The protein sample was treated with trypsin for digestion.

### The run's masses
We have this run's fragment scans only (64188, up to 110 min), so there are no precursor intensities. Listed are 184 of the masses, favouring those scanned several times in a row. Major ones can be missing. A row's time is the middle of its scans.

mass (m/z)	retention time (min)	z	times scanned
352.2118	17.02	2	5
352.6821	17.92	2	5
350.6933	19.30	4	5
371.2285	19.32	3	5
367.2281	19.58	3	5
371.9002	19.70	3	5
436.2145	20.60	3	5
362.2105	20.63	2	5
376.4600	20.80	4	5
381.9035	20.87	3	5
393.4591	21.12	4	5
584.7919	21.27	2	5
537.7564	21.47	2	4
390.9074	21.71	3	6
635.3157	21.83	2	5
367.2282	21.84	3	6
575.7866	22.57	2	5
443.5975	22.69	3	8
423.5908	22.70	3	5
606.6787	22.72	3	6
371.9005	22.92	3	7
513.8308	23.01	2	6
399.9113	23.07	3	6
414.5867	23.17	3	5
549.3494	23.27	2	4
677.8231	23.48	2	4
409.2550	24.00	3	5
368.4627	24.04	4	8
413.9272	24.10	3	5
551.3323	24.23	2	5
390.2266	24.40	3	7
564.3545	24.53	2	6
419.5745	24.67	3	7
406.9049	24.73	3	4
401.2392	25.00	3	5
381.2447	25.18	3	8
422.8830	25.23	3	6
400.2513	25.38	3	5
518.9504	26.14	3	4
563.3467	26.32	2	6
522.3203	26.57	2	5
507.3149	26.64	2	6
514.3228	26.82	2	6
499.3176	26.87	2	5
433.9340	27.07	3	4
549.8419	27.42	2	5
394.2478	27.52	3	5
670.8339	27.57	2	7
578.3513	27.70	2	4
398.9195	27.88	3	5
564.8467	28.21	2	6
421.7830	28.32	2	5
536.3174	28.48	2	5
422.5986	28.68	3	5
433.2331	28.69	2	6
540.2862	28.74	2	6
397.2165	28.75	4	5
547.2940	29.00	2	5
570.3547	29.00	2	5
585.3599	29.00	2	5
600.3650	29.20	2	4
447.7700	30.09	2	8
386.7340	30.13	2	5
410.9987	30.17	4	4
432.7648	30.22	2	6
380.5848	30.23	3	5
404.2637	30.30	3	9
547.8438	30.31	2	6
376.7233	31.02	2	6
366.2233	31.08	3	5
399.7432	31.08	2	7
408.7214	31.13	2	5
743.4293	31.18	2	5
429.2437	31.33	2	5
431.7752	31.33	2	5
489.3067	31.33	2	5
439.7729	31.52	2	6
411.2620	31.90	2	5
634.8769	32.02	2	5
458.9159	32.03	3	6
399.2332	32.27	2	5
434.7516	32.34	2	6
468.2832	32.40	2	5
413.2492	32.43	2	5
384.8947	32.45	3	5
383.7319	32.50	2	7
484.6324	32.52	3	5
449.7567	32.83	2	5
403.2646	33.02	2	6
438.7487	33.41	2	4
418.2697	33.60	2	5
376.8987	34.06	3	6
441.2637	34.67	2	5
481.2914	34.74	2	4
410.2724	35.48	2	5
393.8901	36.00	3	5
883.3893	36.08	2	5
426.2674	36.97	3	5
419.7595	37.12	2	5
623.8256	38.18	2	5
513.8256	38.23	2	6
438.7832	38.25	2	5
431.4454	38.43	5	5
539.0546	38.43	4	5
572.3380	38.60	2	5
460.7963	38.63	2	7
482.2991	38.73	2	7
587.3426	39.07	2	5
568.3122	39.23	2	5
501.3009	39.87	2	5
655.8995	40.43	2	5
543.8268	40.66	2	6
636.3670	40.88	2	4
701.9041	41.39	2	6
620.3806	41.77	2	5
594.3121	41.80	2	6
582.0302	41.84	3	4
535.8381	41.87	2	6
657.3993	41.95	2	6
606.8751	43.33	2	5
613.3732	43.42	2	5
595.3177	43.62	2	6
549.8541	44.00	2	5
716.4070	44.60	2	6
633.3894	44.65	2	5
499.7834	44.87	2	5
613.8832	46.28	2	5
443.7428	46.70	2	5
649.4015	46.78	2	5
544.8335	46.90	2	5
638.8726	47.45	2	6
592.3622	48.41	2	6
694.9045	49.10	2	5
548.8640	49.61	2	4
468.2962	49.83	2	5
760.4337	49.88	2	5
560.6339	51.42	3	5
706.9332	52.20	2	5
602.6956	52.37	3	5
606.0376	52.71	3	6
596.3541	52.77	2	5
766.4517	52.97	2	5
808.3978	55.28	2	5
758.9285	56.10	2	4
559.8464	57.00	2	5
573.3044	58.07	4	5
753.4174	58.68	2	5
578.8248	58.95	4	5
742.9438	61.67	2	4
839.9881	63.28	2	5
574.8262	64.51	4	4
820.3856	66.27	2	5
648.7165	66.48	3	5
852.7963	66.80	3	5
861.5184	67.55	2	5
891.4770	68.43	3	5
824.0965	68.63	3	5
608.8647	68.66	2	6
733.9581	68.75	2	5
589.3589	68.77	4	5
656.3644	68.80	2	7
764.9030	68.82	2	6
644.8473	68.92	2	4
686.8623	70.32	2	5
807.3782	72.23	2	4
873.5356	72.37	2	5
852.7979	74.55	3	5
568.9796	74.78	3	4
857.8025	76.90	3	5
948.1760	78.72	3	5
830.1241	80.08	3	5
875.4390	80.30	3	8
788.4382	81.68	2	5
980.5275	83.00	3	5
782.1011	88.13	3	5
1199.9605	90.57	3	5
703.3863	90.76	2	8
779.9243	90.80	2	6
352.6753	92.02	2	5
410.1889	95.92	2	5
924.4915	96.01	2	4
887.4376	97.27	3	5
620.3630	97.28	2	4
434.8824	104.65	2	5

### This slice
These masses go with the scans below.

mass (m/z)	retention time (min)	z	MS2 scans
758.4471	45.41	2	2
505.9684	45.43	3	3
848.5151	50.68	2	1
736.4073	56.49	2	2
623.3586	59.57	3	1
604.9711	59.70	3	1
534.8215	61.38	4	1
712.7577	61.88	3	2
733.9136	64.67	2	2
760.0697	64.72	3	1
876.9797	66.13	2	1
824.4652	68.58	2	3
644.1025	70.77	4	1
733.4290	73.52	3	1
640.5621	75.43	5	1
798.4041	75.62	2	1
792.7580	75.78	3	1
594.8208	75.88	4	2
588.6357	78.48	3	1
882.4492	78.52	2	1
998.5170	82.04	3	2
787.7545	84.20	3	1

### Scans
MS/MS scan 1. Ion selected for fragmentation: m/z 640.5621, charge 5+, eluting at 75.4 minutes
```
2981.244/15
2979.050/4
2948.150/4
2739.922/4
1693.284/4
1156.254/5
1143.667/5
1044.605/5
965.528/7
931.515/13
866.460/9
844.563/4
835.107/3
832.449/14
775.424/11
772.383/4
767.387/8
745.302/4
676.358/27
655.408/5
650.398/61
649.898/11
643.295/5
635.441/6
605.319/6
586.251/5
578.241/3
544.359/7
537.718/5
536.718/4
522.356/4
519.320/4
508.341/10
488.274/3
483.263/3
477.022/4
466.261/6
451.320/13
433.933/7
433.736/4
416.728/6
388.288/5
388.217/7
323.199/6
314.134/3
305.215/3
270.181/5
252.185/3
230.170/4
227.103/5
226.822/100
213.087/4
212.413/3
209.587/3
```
Fragment assignments: 451.320 [y1 +K[TMTpro]], 508.341 [y2 +G], 655.408 [y3 +F], 544.359 [y4^2 +K[TMTpro]], 650.398 [y6^2 +PD], 433.933 [y6^3], 605.319 [b3 +[TMTpro]-NEG], 676.358 [b4 +A], 775.424 [b5 +V], 832.449 [b6 +G], 931.515 [b7 +V], 1044.605 [b8 +I], 1143.667 [b9 +V], 270.181 [int(GVI)], 314.134 [int(PES)], 305.215 [cleaved tag]
Candidates:
1. [TMTpro]-NEGAVGVIVTN[Deamidated]GPESGLPDK[TMTpro]FGK[TMTpro], probability 0.90

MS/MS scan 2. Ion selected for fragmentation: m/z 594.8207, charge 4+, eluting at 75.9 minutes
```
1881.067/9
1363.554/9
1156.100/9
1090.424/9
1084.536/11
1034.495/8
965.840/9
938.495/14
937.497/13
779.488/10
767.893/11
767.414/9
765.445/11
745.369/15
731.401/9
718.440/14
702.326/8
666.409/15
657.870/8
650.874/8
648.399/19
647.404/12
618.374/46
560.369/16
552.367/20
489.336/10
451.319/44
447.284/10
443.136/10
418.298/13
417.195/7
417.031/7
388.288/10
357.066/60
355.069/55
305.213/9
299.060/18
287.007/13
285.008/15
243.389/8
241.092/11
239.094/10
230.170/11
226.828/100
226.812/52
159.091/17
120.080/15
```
Fragment assignments: 451.319 [y1 +K[TMTpro]], 552.367 [y2 +T], 666.409 [y3 +N], 779.488 [y4 +I], 418.298 [b1 +[TMTpro]-L], 489.336 [b2 +A], 618.374 [b3 +E], 765.445 [b4 +F], 937.497 [b6 +GD], 1084.536 [b7 +M[Oxidation]], 648.399 [y3-H2O], 417.195 [int(SSLE)], 120.080 [imm F], 305.213 [cleaved tag], 938.495 [b6+i]
Candidates:
1. [TMTpro]-LAEFGDM[Oxidation]PSSLEINTK[TMTpro], probability 0.99

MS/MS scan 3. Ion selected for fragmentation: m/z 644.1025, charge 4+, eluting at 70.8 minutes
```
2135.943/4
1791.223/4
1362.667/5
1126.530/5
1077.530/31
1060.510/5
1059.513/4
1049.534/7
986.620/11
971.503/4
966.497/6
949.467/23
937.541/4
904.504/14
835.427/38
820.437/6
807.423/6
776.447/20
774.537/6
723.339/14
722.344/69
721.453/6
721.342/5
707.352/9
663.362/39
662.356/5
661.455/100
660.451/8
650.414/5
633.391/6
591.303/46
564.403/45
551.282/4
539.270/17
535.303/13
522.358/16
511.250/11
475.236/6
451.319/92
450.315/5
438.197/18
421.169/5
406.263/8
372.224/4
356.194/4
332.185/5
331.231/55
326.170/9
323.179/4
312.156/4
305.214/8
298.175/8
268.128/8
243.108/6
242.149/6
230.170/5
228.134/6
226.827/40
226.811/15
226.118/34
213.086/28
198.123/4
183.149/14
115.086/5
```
Fragment assignments: 451.319 [y1 +K[TMTpro]], 564.403 [y2 +L], 661.455 [y3 +P], 331.231 [y3^2], 774.537 [y4 +I], 986.620 [y6 +PD], 591.303 [b3 +[TMTpro]-NGD], 722.344 [b4 +M], 835.427 [b5 +L], 949.467 [b6 +N], 1077.530 [b7 +Q], 1362.667 [b10 +PST], 1059.513 [b7-H2O], 1060.510 [b7-NH3], 1049.534 [a7], 198.123 [int(QP-CO)], 213.086 [int(PD)], 226.118 [int(QP)], 228.134 [int(LN)], 243.108 [int(NQ)], 326.170 [int(PDI)], 356.194 [int(LNQ)], 438.197 [int(PQPD)], 511.250 [int(PSTPQ)], 551.282 [int(PQPDI)], 305.214 [cleaved tag]
Candidates:
1. [TMTpro]-NGDMLNQPSTPQPDIPLK[TMTpro], probability 0.99
Another precursor seems to contribute: [TMTpro]-TEQLQLDTAM[Oxidation]WDTAQAK[TMTpro], 4+, precursor 644.34. Ions: 522.358 [y2], 535.303 [b2], 650.414 [y3], 663.362 [b3], 721.453 [y4], 776.447 [b4], 904.504 [b5]

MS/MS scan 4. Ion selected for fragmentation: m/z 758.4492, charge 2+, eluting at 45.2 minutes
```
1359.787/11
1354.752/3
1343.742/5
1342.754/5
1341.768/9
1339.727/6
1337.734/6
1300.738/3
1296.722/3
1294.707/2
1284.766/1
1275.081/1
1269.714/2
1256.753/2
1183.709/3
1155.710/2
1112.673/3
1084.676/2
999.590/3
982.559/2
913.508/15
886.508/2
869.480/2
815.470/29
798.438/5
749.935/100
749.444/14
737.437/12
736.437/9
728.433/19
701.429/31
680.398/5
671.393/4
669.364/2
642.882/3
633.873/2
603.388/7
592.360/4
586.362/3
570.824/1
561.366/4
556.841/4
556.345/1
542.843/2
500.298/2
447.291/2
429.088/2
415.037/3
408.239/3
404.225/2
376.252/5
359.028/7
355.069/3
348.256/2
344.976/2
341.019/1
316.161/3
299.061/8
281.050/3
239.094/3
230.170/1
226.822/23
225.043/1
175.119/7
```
Fragment assignments: 175.119 [y1 +R], 404.225 [y4 +ATG], 701.429 [y7 +AII], 913.508 [y9 +PD], 570.824 [y11^2 +AR], 376.252 [b1 +[TMTpro]-A], 447.291 [b2 +A], 603.388 [b3 +R], 815.470 [b5 +PD], 886.508 [b6 +A], 999.590 [b7 +I], 500.298 [b7^2], 1112.673 [b8 +I], 556.841 [b8^2], 1183.709 [b9 +A], 592.360 [b9^2], 1284.766 [b10 +T], 642.882 [b10^2], 1341.768 [b11 +G], 671.393 [b11^2], 316.161 [y3-NH3], 586.362 [b3-NH3], 798.438 [b5-NH3], 869.480 [b6-NH3], 982.559 [b7-NH3], 633.873 [b10-H2O^2], 348.256 [a1], 1084.676 [a8], 1155.710 [a9], 749.444 [prec-H2O^2], 749.935 [prec-NH3^2]
Candidates:
1. [TMTpro]-AARPDAIIATGR, probability 0.99

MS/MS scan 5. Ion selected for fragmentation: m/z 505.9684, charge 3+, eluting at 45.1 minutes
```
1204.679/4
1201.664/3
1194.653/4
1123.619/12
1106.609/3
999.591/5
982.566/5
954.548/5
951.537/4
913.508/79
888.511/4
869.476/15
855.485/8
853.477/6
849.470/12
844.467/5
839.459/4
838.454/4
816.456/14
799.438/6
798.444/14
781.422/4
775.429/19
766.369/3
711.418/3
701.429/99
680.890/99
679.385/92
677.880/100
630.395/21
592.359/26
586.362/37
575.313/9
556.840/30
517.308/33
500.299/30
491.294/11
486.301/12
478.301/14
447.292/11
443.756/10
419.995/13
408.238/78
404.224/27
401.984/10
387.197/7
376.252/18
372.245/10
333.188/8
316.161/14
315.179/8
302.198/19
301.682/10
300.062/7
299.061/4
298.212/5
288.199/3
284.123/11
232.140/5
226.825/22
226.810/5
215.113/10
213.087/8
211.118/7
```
The same neutral mass as scan 4, in a different charge state and at about the same time. The peaks in common include scan 4's b2, b7, b7^2, b8^2, b9^2, y4, y7 and y9.
Fragment assignments: 232.140 [y2 +GR], 333.188 [y3 +T], 404.224 [y4 +A], 517.308 [y5 +I], 630.395 [y6 +I], 701.429 [y7 +A], 816.456 [y8 +D], 913.508 [y9 +P], 376.252 [b1 +[TMTpro]-A], 447.292 [b2 +A], 302.198 [b3^2 +R], 408.238 [b5^2 +PD], 443.756 [b6^2 +A], 999.591 [b7 +I], 500.299 [b7^2], 556.840 [b8^2 +I], 592.359 [b9^2 +A], 215.113 [y2-NH3], 315.179 [y3-H2O], 316.161 [y3-NH3], 387.197 [y4-NH3], 1123.619 [y11-NH3], 586.362 [b3-NH3], 798.444 [b5-NH3], 869.476 [b6-NH3], 982.566 [b7-NH3], 491.294 [b7-H2O^2], 213.087 [int(PD)], 284.123 [int(PDA)], 298.212 [int(AII)]
Candidates:
1. [TMTpro]-AARPDAIIATGR, probability 0.99

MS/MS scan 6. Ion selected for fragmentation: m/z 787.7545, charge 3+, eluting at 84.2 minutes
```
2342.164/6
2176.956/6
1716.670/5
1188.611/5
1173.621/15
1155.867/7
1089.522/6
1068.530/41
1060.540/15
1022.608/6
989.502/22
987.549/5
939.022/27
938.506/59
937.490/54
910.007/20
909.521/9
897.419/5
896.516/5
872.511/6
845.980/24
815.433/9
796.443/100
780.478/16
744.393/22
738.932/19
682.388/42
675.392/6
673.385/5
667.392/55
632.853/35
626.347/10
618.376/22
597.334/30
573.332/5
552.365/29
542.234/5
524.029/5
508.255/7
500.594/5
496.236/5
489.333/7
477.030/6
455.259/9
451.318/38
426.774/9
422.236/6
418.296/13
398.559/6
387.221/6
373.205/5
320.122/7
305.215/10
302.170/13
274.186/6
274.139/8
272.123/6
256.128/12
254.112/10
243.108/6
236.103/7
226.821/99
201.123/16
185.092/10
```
Compared with scan 2, this peptide measures about 15.01 Da lighter. The peaks in common include scan 2's b1, b2, b3, b6, y1 and y2.
Fragment assignments: 451.318 [y1 +K[TMTpro]], 552.365 [y2 +T], 667.392 [y3 +N[Deamidated]], 780.478 [y4 +I], 909.521 [y5 +E], 455.259 [y5^2], 1022.608 [y6 +L], 418.296 [b1 +[TMTpro]-L], 489.333 [b2 +A], 618.376 [b3 +E], 937.490 [b6 +FGD], 1068.530 [b7 +M], 254.112 [int(PSS-H2O)], 272.123 [int(PSS)], 320.122 [int(FGD)], 305.215 [cleaved tag]
Candidates:
1. [TMTpro]-LAEFGDMPSSLEIN[Deamidated]TK[TMTpro], probability 0.99

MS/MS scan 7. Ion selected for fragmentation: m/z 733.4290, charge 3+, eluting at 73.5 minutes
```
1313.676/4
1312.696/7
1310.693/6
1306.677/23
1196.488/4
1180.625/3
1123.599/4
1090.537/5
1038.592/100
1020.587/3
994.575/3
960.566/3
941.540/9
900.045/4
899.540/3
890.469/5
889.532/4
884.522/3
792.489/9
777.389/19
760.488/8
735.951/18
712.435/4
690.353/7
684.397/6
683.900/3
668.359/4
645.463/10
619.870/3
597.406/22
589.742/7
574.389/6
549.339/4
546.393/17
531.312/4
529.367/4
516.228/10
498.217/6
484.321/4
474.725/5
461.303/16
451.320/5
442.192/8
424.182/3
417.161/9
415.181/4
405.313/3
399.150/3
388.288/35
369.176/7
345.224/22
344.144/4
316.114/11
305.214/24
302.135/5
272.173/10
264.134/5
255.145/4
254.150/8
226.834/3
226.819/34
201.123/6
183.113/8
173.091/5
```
Fragment assignments: 272.173 [y2 +PR], 484.321 [y4 +LV], 597.406 [y5 +I], 712.435 [y6 +D], 884.522 [y8 +TA], 941.540 [y9 +G], 1038.592 [y10 +P], 735.951 [y11^2 +K[TMTpro]], 792.489 [y12^2 +L], 899.540 [y14^2 +DV], 201.123 [b2 +VT], 516.228 [b5 +AED], 255.145 [y2-NH3], 1020.587 [y10-H2O], 183.113 [b2-H2O], 254.150 [b3-H2O], 498.217 [b5-H2O], 302.135 [int(TAE)], 316.114 [int(AED)], 344.144 [int(EDV)], 415.181 [int(AEDV)], 417.161 [int(TAED)], 442.192 [int(PGTAD)], 645.463 [int(VLK[TMTpro])], 760.488 [int(DVLK[TMTpro])], 305.214 [cleaved tag], 900.045 [y14^2+i]
Candidates:
1. VTAEDVLK[TMTpro]PGTADILVPR, probability 0.99

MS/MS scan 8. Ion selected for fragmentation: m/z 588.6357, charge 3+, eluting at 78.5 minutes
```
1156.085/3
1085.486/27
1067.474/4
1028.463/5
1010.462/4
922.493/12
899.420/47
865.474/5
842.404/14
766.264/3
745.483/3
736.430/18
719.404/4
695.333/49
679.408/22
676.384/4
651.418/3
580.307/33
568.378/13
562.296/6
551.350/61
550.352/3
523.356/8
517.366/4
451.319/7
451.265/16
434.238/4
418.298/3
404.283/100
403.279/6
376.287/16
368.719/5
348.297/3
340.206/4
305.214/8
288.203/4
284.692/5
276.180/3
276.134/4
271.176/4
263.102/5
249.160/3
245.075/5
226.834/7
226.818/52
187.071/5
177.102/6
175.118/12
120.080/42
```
Fragment assignments: 175.118 [y1 +R], 288.203 [y2 +L], 451.265 [y3 +Y], 580.307 [y4 +E], 695.333 [y5 +D], 842.404 [y6 +F], 899.420 [y7 +G], 1028.463 [y8 +E], 1085.486 [y9 +G], 404.283 [b1 +[TMTpro]-V], 551.350 [b2 +F], 679.408 [b3 +Q], 736.430 [b4 +G], 865.474 [b5 +E], 922.493 [b6 +G], 271.176 [y2-NH3], 434.238 [y3-NH3], 562.296 [y4-H2O], 1010.462 [y8-H2O], 1067.474 [y9-H2O], 719.404 [b4-NH3], 376.287 [a1], 523.356 [a2], 651.418 [a3], 187.071 [int(GE)], 245.075 [int(DE)], 263.102 [int(FD)], 276.134 [int(FQ)], 120.080 [imm F], 305.214 [cleaved tag]
Candidates:
1. [TMTpro]-VFQGEGFDEYLR, probability 0.99

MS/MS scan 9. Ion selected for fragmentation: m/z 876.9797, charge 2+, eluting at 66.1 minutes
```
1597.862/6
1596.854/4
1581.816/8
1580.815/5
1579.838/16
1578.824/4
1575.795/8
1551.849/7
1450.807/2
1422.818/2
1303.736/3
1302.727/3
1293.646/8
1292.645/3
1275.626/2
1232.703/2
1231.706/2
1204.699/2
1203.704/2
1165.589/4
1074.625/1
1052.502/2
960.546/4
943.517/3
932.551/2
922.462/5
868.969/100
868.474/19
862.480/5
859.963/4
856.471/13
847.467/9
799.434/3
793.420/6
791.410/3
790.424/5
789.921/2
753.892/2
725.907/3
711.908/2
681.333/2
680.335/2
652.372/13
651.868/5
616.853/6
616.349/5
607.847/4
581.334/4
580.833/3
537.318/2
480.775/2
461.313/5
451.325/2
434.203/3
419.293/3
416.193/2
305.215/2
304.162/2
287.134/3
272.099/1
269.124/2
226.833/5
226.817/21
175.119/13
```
Fragment assignments: 175.119 [y1 +R], 304.162 [y2 +E], 680.335 [y6], 793.420 [y7 +I], 922.462 [y8 +E], 1292.645 [y11 +QIE], 461.313 [b1 +[TMTpro]-R], 960.546 [b5], 537.318 [b6^2 +I], 580.833 [b7^2 +S], 1231.706 [b8 +A], 616.349 [b8^2], 1302.727 [b9 +A], 651.868 [b9^2], 1578.824 [b11 +FE], 789.921 [b11^2], 287.134 [y2-NH3], 434.203 [y3-NH3], 1275.626 [y11-NH3], 943.517 [b5-NH3], 932.551 [a5], 1203.704 [a8], 868.474 [prec-NH3^2], 305.215 [cleaved tag], 616.853 [b8^2+i], 1204.699 [a8+i], 1232.703 [b8+i], 1303.736 [b9+i]
Candidates:
1. [TMTpro]-RQIEEISAAFER, probability 0.99

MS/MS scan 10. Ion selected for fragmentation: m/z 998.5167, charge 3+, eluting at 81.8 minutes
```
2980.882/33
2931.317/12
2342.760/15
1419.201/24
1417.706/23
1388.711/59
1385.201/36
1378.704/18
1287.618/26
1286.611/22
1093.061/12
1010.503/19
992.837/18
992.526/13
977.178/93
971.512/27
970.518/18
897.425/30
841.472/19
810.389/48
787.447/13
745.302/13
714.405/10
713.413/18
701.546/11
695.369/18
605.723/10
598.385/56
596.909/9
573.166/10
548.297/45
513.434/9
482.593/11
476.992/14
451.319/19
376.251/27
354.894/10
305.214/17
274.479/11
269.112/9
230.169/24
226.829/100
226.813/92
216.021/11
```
Fragment assignments: 451.319 [y1 +K[TMTpro]], 598.385 [y2 +F], 713.413 [y3 +D], 841.472 [y4 +Q], 970.518 [y5 +E], 992.526 [y11^2], 376.251 [b1 +[TMTpro]-A], 548.297 [b3 +GD], 695.369 [b4 +F], 810.389 [b5 +D], 897.425 [b6 +S], 1010.503 [b7 +L], 1286.611 [b9 +FE], 977.178 [prec-CH4SO^3], 992.837 [prec-NH3^3], 305.214 [cleaved tag], 1287.618 [b9+i]
Candidates:
1. [TMTpro]-AGDFDSLFEASM[Oxidation]K[TMTpro]EQDFK[TMTpro], probability 0.99

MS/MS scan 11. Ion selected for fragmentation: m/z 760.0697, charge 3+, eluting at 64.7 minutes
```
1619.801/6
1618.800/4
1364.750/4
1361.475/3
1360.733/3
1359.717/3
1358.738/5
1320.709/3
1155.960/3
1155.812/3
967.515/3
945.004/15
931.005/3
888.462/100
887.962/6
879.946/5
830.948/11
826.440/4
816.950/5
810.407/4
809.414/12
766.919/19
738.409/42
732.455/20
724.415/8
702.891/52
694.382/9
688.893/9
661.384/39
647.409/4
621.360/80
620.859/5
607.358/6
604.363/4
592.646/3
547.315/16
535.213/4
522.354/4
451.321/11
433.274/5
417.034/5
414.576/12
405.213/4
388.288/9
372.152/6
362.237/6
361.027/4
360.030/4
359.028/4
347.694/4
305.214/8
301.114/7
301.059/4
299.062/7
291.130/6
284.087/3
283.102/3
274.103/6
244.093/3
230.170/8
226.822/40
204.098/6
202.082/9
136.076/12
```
Fragment assignments: 204.098 [y2 +NA], 291.130 [y3 +S], 362.237 [b1 +[TMTpro]-G], 433.274 [b2 +A], 547.315 [b3 +N], 694.382 [b4 +F], 809.414 [b5 +D], 621.360 [b6^2 +K[TMTpro]], 702.891 [b7^2 +Y], 738.409 [b8^2 +A], 766.919 [b9^2 +G], 830.948 [b10^2 +Q], 888.462 [b11^2 +D], 945.004 [b12^2 +I], 274.103 [y3-NH3], 879.946 [b11-NH3^2], 202.082 [int(SN)], 244.093 [int(QD)], 301.114 [int(GQD)], 372.152 [int(AGQD)], 136.076 [imm Y], 305.214 [cleaved tag]
Candidates:
1. [TMTpro]-GANFDK[TMTpro]YAGQDIVSNA, probability 0.99

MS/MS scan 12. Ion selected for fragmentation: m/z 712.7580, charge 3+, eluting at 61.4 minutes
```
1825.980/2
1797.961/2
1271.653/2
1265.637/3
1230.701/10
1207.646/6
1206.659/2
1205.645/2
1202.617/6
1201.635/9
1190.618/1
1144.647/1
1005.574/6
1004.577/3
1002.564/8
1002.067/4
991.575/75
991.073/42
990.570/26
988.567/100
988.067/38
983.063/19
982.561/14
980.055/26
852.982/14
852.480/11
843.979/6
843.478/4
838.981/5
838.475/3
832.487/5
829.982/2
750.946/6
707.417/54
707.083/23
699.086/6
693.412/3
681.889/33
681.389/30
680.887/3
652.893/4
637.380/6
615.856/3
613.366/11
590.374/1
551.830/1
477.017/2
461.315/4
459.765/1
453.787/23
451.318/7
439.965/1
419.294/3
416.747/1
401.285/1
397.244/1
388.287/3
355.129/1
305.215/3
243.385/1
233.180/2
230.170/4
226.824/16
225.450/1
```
Fragment assignments: 451.318 [y1 +K[TMTpro]], 637.380 [y3 +GE], 397.244 [y4^2 +R], 453.787 [y5^2 +L], 652.893 [y9^2], 838.475 [y12^2 +LEE], 461.315 [b1 +[TMTpro]-R], 832.487 [b4 +LEE], 416.747 [b4^2], 1230.701 [b8], 615.856 [b8^2], 843.478 [b12^2], 829.982 [y12-NH3^2], 707.083 [prec-NH3^3], 305.215 [cleaved tag], 707.417 [prec-NH3^3+i], 838.981 [y12^2+i], 843.979 [b12^2+i]
Candidates:
1. [TMTpro]-RLEEGLVELRGEK[TMTpro], probability 0.90

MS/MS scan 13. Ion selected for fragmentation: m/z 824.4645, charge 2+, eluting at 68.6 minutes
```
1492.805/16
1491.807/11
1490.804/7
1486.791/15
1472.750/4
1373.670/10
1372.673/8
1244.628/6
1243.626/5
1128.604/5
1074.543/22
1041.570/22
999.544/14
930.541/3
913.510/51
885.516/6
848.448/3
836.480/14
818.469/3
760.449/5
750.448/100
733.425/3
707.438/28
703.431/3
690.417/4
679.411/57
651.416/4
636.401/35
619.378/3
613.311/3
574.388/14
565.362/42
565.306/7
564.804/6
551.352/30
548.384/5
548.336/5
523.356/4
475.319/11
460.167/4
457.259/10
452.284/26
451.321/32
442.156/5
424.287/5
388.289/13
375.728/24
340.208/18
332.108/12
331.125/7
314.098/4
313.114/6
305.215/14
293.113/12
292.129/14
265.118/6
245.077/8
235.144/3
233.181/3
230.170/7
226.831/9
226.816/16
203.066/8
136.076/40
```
Fragment assignments: 848.448 [y8], 1074.543 [y10 +PE], 475.319 [b2 +[TMTpro]-GL], 574.388 [b3 +V], 305.215 [cleaved tag]
Candidates:
1. [TMTpro]-GLVPESSISELGR, probability 0.90
Another precursor seems to contribute: [TMTpro]-FVQAYQSDEVYEAANK[TMTpro], 3+, precursor 824.10. Ions: 451.321 [y1], 551.352 [b2], 565.362 [y2], 636.401 [y3], 679.411 [b3], 707.438 [y4], 750.448 [b4], 836.480 [y5], 913.510 [b5], 999.544 [y6], 1041.570 [b6], 1128.604 [b7], 1243.626 [b8], 1372.673 [b9]

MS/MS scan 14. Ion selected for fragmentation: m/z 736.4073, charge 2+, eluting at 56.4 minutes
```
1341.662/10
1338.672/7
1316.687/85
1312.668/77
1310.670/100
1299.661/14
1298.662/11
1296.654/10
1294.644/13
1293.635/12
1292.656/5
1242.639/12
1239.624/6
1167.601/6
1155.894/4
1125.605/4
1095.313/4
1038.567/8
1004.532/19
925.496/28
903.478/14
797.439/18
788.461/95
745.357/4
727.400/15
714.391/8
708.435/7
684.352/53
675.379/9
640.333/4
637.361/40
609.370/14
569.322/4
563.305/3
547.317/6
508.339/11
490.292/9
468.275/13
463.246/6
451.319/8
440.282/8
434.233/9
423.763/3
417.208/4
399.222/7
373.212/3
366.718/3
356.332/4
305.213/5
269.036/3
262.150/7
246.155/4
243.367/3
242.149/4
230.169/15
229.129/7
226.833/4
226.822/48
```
Fragment assignments: 246.155 [y2 +AR], 434.233 [y4 +ST], 547.317 [y5 +L], 675.379 [y6 +Q], 788.461 [y7 +I], 903.478 [y8 +D], 1004.532 [y9 +T], 468.275 [b1 +[TMTpro]-Y], 569.322 [b2 +T], 684.352 [b3 +D], 797.439 [b4 +I], 925.496 [b5 +Q], 1038.567 [b6 +L], 1125.605 [b7 +S], 229.129 [y2-NH3], 417.208 [y4-NH3], 440.282 [a1], 727.400 [prec-H2O^2], 305.213 [cleaved tag]
Candidates:
1. [TMTpro]-YTDIQLSTAR, probability 0.99

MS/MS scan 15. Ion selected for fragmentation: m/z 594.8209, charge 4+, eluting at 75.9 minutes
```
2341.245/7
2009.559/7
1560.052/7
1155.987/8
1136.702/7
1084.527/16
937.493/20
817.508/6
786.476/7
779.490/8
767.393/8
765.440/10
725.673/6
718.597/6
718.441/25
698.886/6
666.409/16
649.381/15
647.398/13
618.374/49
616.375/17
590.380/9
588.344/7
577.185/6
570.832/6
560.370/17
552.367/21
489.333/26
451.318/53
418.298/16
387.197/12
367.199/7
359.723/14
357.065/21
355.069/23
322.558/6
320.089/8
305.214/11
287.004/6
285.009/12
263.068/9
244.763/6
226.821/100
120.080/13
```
Same precursor as scan 2 and at about the same time. Recurring here: that scan's b3, b4, b6, b7, y1, y2, y3 and y4.
Fragment assignments: 451.318 [y1 +K[TMTpro]], 552.367 [y2 +T], 666.409 [y3 +N], 779.490 [y4 +I], 418.298 [b1 +[TMTpro]-L], 489.333 [b2 +A], 618.374 [b3 +E], 765.440 [b4 +F], 937.493 [b6 +GD], 1084.527 [b7 +M[Oxidation]], 649.381 [y3-NH3], 590.380 [a3], 263.068 [int(DM[Oxidation])], 320.089 [int(GDM[Oxidation])], 120.080 [imm F], 305.214 [cleaved tag]
Candidates:
1. [TMTpro]-LAEFGDM[Oxidation]PSSLEINTK[TMTpro], probability 0.99

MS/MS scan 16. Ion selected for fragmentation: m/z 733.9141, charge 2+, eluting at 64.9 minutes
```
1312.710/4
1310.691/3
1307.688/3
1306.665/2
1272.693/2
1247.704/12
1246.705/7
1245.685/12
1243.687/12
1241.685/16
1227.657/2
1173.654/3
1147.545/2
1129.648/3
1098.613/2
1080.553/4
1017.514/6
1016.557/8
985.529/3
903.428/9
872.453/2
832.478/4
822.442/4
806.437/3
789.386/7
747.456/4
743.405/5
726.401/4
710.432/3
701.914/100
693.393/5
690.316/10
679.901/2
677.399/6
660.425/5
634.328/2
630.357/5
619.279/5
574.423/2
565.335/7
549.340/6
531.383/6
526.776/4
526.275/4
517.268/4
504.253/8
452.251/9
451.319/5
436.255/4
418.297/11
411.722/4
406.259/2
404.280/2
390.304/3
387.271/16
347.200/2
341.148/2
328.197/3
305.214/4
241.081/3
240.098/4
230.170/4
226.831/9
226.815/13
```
Fragment assignments: 387.271 [y3 +LVR], 418.297 [b1 +[TMTpro]-L], 531.383 [b2 +I], 660.425 [b3 +E], 747.456 [b4 +S], 1080.553 [b7 +M[Oxidation]AD], 743.405 [y7-CH4SO], 789.386 [y7-H2O], 985.529 [y9-CH4SO], 1016.557 [b7-CH4SO], 1129.648 [b8-CH4SO], 390.304 [a1], 701.914 [prec-CH4SO^2], 305.214 [cleaved tag]
Candidates:
1. [TMTpro]-LIESM[Oxidation]ADLVR, probability 0.90
Another precursor seems to contribute: [TMTpro]-M[Oxidation]IQEQTMLNVADNSGAR, 3+, precursor 733.37. Ions: 504.253 [y5], 565.335 [b2], 619.279 [y6], 690.316 [y7], 693.393 [b3], 903.428 [y9], 1147.545 [y11]

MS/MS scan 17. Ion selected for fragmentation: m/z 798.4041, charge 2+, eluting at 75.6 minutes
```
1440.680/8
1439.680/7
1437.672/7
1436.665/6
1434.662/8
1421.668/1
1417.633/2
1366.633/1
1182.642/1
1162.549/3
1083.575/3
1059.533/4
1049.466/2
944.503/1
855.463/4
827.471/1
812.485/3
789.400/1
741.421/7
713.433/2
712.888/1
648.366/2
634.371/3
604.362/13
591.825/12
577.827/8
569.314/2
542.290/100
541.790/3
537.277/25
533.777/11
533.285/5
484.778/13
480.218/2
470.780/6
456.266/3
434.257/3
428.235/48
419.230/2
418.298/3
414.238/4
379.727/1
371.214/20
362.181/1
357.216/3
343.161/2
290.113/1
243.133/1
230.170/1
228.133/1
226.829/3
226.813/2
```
Fragment assignments: 537.277 [y5], 1049.466 [y9], 1162.549 [y10 +L], 434.257 [b1 +[TMTpro]-E], 634.371 [b3 +LS], 944.503 [b5 +YF], 1059.533 [b6 +D], 362.181 [y3-NH3], 789.400 [prec-H2O^2]
Candidates:
1. [TMTpro]-ELSYFDGTFGR, probability 0.90

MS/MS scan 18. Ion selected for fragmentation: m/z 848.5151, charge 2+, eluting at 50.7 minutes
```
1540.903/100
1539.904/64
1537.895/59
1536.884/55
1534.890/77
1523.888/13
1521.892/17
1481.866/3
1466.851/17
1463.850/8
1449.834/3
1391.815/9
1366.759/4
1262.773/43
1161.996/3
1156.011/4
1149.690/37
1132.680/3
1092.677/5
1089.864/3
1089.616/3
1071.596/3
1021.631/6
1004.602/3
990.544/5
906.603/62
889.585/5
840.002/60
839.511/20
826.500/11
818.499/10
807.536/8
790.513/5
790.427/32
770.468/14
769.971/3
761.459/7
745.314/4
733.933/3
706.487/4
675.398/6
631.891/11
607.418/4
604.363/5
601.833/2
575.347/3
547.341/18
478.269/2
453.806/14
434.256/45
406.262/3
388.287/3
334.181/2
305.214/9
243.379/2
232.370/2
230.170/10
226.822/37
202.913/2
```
Fragment assignments: 607.418 [y2 +K[TMTpro]R], 706.487 [y3 +V], 807.536 [y4 +T], 906.603 [y5 +V], 453.806 [y5^2], 1021.631 [y6 +D], 1092.677 [y7 +A], 1149.690 [y8 +G], 575.347 [y8^2], 1262.773 [y9 +I], 631.891 [y9^2], 434.256 [b1 +[TMTpro]-E], 547.341 [b2 +I], 604.363 [b3 +G], 675.398 [b4 +A], 790.427 [b5 +D], 990.544 [b7 +VT], 1089.616 [b8 +V], 761.459 [b9^2 +K[TMTpro]], 790.513 [y4-NH3], 889.585 [y5-NH3], 1004.602 [y6-NH3], 1071.596 [b8-H2O], 406.262 [a1], 839.511 [prec-H2O^2], 840.002 [prec-NH3^2], 305.214 [cleaved tag]
Candidates:
1. [TMTpro]-EIGADVTVK[TMTpro]R, probability 0.99

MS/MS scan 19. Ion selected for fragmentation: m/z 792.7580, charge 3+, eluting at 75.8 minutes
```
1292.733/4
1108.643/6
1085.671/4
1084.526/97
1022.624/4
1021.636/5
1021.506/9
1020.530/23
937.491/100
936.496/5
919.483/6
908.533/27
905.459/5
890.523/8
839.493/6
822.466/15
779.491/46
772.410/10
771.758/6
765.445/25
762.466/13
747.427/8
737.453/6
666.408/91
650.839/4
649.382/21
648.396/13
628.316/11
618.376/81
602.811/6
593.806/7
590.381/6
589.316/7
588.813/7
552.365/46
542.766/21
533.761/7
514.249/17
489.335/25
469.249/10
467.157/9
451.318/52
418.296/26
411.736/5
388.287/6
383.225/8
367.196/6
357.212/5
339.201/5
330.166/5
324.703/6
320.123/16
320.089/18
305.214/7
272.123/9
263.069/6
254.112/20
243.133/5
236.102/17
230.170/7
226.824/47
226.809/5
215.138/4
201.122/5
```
Same neutral mass as scan 2, in a different charge state and at about the same time. Shared peaks include that scan's b3, b4, b6, b7, y1, y2, y3 and y4.
Fragment assignments: 451.318 [y1 +K[TMTpro]], 552.365 [y2 +T], 666.408 [y3 +N], 779.491 [y4 +I], 908.533 [y5 +E], 1108.643 [y7 +SL], 1292.733 [y9 +PS], 418.296 [b1 +[TMTpro]-L], 489.335 [b2 +A], 618.376 [b3 +E], 765.445 [b4 +F], 822.466 [b5 +G], 937.491 [b6 +D], 1084.526 [b7 +M[Oxidation]], 648.396 [y3-H2O], 649.382 [y3-NH3], 324.703 [y3-H2O^2], 762.466 [y4-NH3], 890.523 [y5-H2O], 747.427 [b4-H2O], 919.483 [b6-H2O], 1020.530 [b7-CH4SO], 590.381 [a3], 737.453 [a4], 201.122 [int(SL)], 215.138 [int(LE-CO)], 243.133 [int(LE)], 254.112 [int(PSS-H2O)], 263.069 [int(DM[Oxidation])], 272.123 [int(PSS)], 320.089 [int(GDM[Oxidation])], 320.123 [int(FGD)], 330.166 [int(SLE)], 467.157 [int(FGDM[Oxidation])], 514.249 [int(PSSLE)], 305.214 [cleaved tag]
Candidates:
1. [TMTpro]-LAEFGDM[Oxidation]PSSLEINTK[TMTpro], probability 0.99

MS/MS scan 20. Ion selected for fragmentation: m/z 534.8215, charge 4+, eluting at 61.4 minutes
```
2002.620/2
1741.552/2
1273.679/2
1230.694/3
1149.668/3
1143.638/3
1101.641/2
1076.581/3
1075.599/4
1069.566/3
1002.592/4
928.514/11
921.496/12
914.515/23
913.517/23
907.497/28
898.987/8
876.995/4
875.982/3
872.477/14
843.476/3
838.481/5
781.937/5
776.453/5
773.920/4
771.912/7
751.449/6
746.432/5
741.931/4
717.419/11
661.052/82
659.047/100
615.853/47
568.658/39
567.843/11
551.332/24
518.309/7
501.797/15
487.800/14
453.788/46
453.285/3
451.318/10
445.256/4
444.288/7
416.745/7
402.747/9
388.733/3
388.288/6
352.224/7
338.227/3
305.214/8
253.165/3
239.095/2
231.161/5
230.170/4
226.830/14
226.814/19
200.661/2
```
The same neutral mass as scan 12, in a different charge state and at about the same time. Shared peaks include that scan's b4^2, b8, b8^2, b12^2, y1, y5^2 and y12^2.
Fragment assignments: 451.318 [y1 +K[TMTpro]], 453.788 [y5^2], 518.309 [y6^2 +E], 567.843 [y7^2 +V], 717.419 [y10^2 +EGL], 781.937 [y11^2 +E], 838.481 [y12^2 +L], 231.161 [b1^2 +[TMTpro]-R], 352.224 [b3^2 +LE], 416.745 [b4^2 +E], 445.256 [b5^2 +G], 1002.592 [b6 +L], 501.797 [b6^2], 551.332 [b7^2 +V], 1230.694 [b8 +E], 615.853 [b8^2], 843.476 [b12^2], 776.453 [y4-NH3], 388.733 [y4-NH3^2], 872.477 [b5-NH3], 741.931 [b10-NH3^2], 305.214 [cleaved tag]
Candidates:
1. [TMTpro]-RLEEGLVELRGEK[TMTpro], probability 0.99

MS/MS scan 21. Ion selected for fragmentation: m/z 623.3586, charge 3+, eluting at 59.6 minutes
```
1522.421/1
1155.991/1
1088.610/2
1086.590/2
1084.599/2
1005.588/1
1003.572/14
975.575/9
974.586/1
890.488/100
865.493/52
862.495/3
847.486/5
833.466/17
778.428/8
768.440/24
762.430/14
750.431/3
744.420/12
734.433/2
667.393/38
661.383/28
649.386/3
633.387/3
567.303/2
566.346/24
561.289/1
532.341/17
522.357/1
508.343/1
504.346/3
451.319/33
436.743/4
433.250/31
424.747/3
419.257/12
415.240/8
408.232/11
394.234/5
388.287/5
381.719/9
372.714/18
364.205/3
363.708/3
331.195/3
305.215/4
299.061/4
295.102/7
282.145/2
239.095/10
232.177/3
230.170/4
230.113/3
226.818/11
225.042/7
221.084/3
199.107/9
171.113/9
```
Fragment assignments: 451.319 [y1 +K[TMTpro]], 566.346 [y2 +D], 667.393 [y3 +T], 768.440 [y4 +T], 865.493 [y5 +P], 433.250 [y5^2], 419.257 [b1 +[TMTpro]-N], 532.341 [b2 +L], 661.383 [b3 +E], 762.430 [b4 +T], 833.466 [b5 +A], 890.488 [b6 +G], 1003.572 [b7 +I], 649.386 [y3-H2O], 750.431 [y4-H2O], 847.486 [y5-H2O], 744.420 [b4-H2O], 504.346 [a2], 633.387 [a3], 734.433 [a4], 862.495 [a6], 975.575 [a7], 171.113 [int(GI)], 199.107 [int(PT)], 230.113 [int(TAG)], 305.215 [cleaved tag]
Candidates:
1. [TMTpro]-NLETAGIPTTDK[TMTpro], probability 0.99

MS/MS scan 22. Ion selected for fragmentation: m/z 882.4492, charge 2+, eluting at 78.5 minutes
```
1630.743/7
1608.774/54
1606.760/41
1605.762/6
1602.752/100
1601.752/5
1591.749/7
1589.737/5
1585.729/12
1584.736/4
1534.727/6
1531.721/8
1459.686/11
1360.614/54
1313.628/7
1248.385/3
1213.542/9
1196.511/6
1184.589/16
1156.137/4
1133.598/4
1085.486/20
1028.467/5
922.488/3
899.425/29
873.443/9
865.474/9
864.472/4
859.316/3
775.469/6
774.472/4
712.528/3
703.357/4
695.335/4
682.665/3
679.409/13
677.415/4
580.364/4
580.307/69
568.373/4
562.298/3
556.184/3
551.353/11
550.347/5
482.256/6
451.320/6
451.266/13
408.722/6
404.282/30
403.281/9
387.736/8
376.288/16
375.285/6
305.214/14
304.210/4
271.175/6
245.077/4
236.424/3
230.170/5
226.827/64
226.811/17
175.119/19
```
Same neutral mass as scan 8, in a different charge state and at about the same time. Shared peaks include that scan's b6, y1, y3, y4, y5, y7, y8 and y9.
Fragment assignments: 175.119 [y1 +R], 451.266 [y3 +YL], 580.307 [y4 +E], 695.335 [y5 +D], 899.425 [y7 +GF], 1028.467 [y8 +E], 1085.486 [y9 +G], 1213.542 [y10 +Q], 1360.614 [y11 +F], 404.282 [b1 +[TMTpro]-V], 551.353 [b2 +F], 679.409 [b3 +Q], 865.474 [b5 +GE], 922.488 [b6 +G], 1184.589 [b8 +FD], 1313.628 [b9 +E], 271.175 [y2-NH3], 562.298 [y4-H2O], 1196.511 [y10-NH3], 376.288 [a1], 873.443 [prec-H2O^2], 245.077 [int(DE)], 305.214 [cleaved tag]
Candidates:
1. [TMTpro]-VFQGEGFDEYLR, probability 0.99

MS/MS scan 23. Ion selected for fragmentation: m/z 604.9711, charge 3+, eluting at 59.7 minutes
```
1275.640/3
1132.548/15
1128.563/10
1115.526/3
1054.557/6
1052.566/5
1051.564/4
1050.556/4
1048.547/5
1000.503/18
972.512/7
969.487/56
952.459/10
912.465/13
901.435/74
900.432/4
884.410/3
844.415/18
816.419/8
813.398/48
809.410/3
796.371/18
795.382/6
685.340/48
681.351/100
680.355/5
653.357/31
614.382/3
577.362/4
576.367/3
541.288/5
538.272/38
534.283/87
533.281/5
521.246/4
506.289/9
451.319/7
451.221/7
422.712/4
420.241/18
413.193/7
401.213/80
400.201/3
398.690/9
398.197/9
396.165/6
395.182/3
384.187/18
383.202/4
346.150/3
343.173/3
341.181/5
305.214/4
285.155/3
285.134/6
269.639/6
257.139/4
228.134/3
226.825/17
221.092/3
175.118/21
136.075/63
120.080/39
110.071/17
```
Fragment assignments: 175.118 [y1 +R], 401.213 [y3 +PE], 538.272 [y4 +H], 269.639 [y4^2], 685.340 [y5 +F], 343.173 [y5^2], 813.398 [y6 +Q], 912.465 [y7 +V], 969.487 [y8 +G], 1132.548 [y9 +Y], 420.241 [b1 +[TMTpro]-D], 534.283 [b2 +N], 681.351 [b3 +F], 844.415 [b4 +Y], 901.435 [b5 +G], 1000.503 [b6 +V], 1128.563 [b7 +Q], 1275.640 [b8 +F], 383.202 [y3-H2O], 384.187 [y3-NH3], 521.246 [y4-NH3], 795.382 [y6-H2O], 796.371 [y6-NH3], 398.197 [y6-H2O^2], 398.690 [y6-NH3^2], 952.459 [y8-NH3], 1115.526 [y9-NH3], 884.410 [b5-NH3], 506.289 [a2], 653.357 [a3], 816.419 [a4], 972.512 [a6], 221.092 [int(YG)], 228.134 [int(VQ)], 257.139 [int(FH-CO)], 285.134 [int(FH)], 285.155 [int(GVQ)], 413.193 [int(QFH)], 110.071 [imm H], 120.080 [imm F], 136.075 [imm Y], 305.214 [cleaved tag]
Candidates:
1. [TMTpro]-DNFYGVQFHPER, probability 0.99

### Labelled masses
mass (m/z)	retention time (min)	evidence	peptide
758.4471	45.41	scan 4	[TMTpro]-AARPDAIIATGR
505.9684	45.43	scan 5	[TMTpro]-AARPDAIIATGR
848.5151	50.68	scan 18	[TMTpro]-EIGADVTVK[TMTpro]R
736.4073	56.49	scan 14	[TMTpro]-YTDIQLSTAR
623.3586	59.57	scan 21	[TMTpro]-NLETAGIPTTDK[TMTpro]
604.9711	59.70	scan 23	[TMTpro]-DNFYGVQFHPER
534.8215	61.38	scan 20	[TMTpro]-RLEEGLVELRGEK[TMTpro]
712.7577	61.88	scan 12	[TMTpro]-RLEEGLVELRGEK[TMTpro]
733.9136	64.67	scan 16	[TMTpro]-LIESM[Oxidation]ADLVR
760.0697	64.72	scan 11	[TMTpro]-GANFDK[TMTpro]YAGQDIVSNA
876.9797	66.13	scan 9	[TMTpro]-RQIEEISAAFER
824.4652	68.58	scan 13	[TMTpro]-GLVPESSISELGR
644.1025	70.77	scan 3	[TMTpro]-NGDMLNQPSTPQPDIPLK[TMTpro]
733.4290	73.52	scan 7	VTAEDVLK[TMTpro]PGTADILVPR
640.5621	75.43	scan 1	[TMTpro]-NEGAVGVIVTN[Deamidated]GPESGLPDK[TMTpro]FGK[TMTpro]
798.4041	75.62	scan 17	[TMTpro]-ELSYFDGTFGR
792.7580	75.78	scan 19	[TMTpro]-LAEFGDM[Oxidation]PSSLEINTK[TMTpro]
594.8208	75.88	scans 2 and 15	[TMTpro]-LAEFGDM[Oxidation]PSSLEINTK[TMTpro]
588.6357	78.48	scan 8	[TMTpro]-VFQGEGFDEYLR
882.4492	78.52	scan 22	[TMTpro]-VFQGEGFDEYLR
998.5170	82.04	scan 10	[TMTpro]-AGDFDSLFEASM[Oxidation]K[TMTpro]EQDFK[TMTpro]
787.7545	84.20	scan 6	[TMTpro]-LAEFGDMPSSLEIN[Deamidated]TK[TMTpro]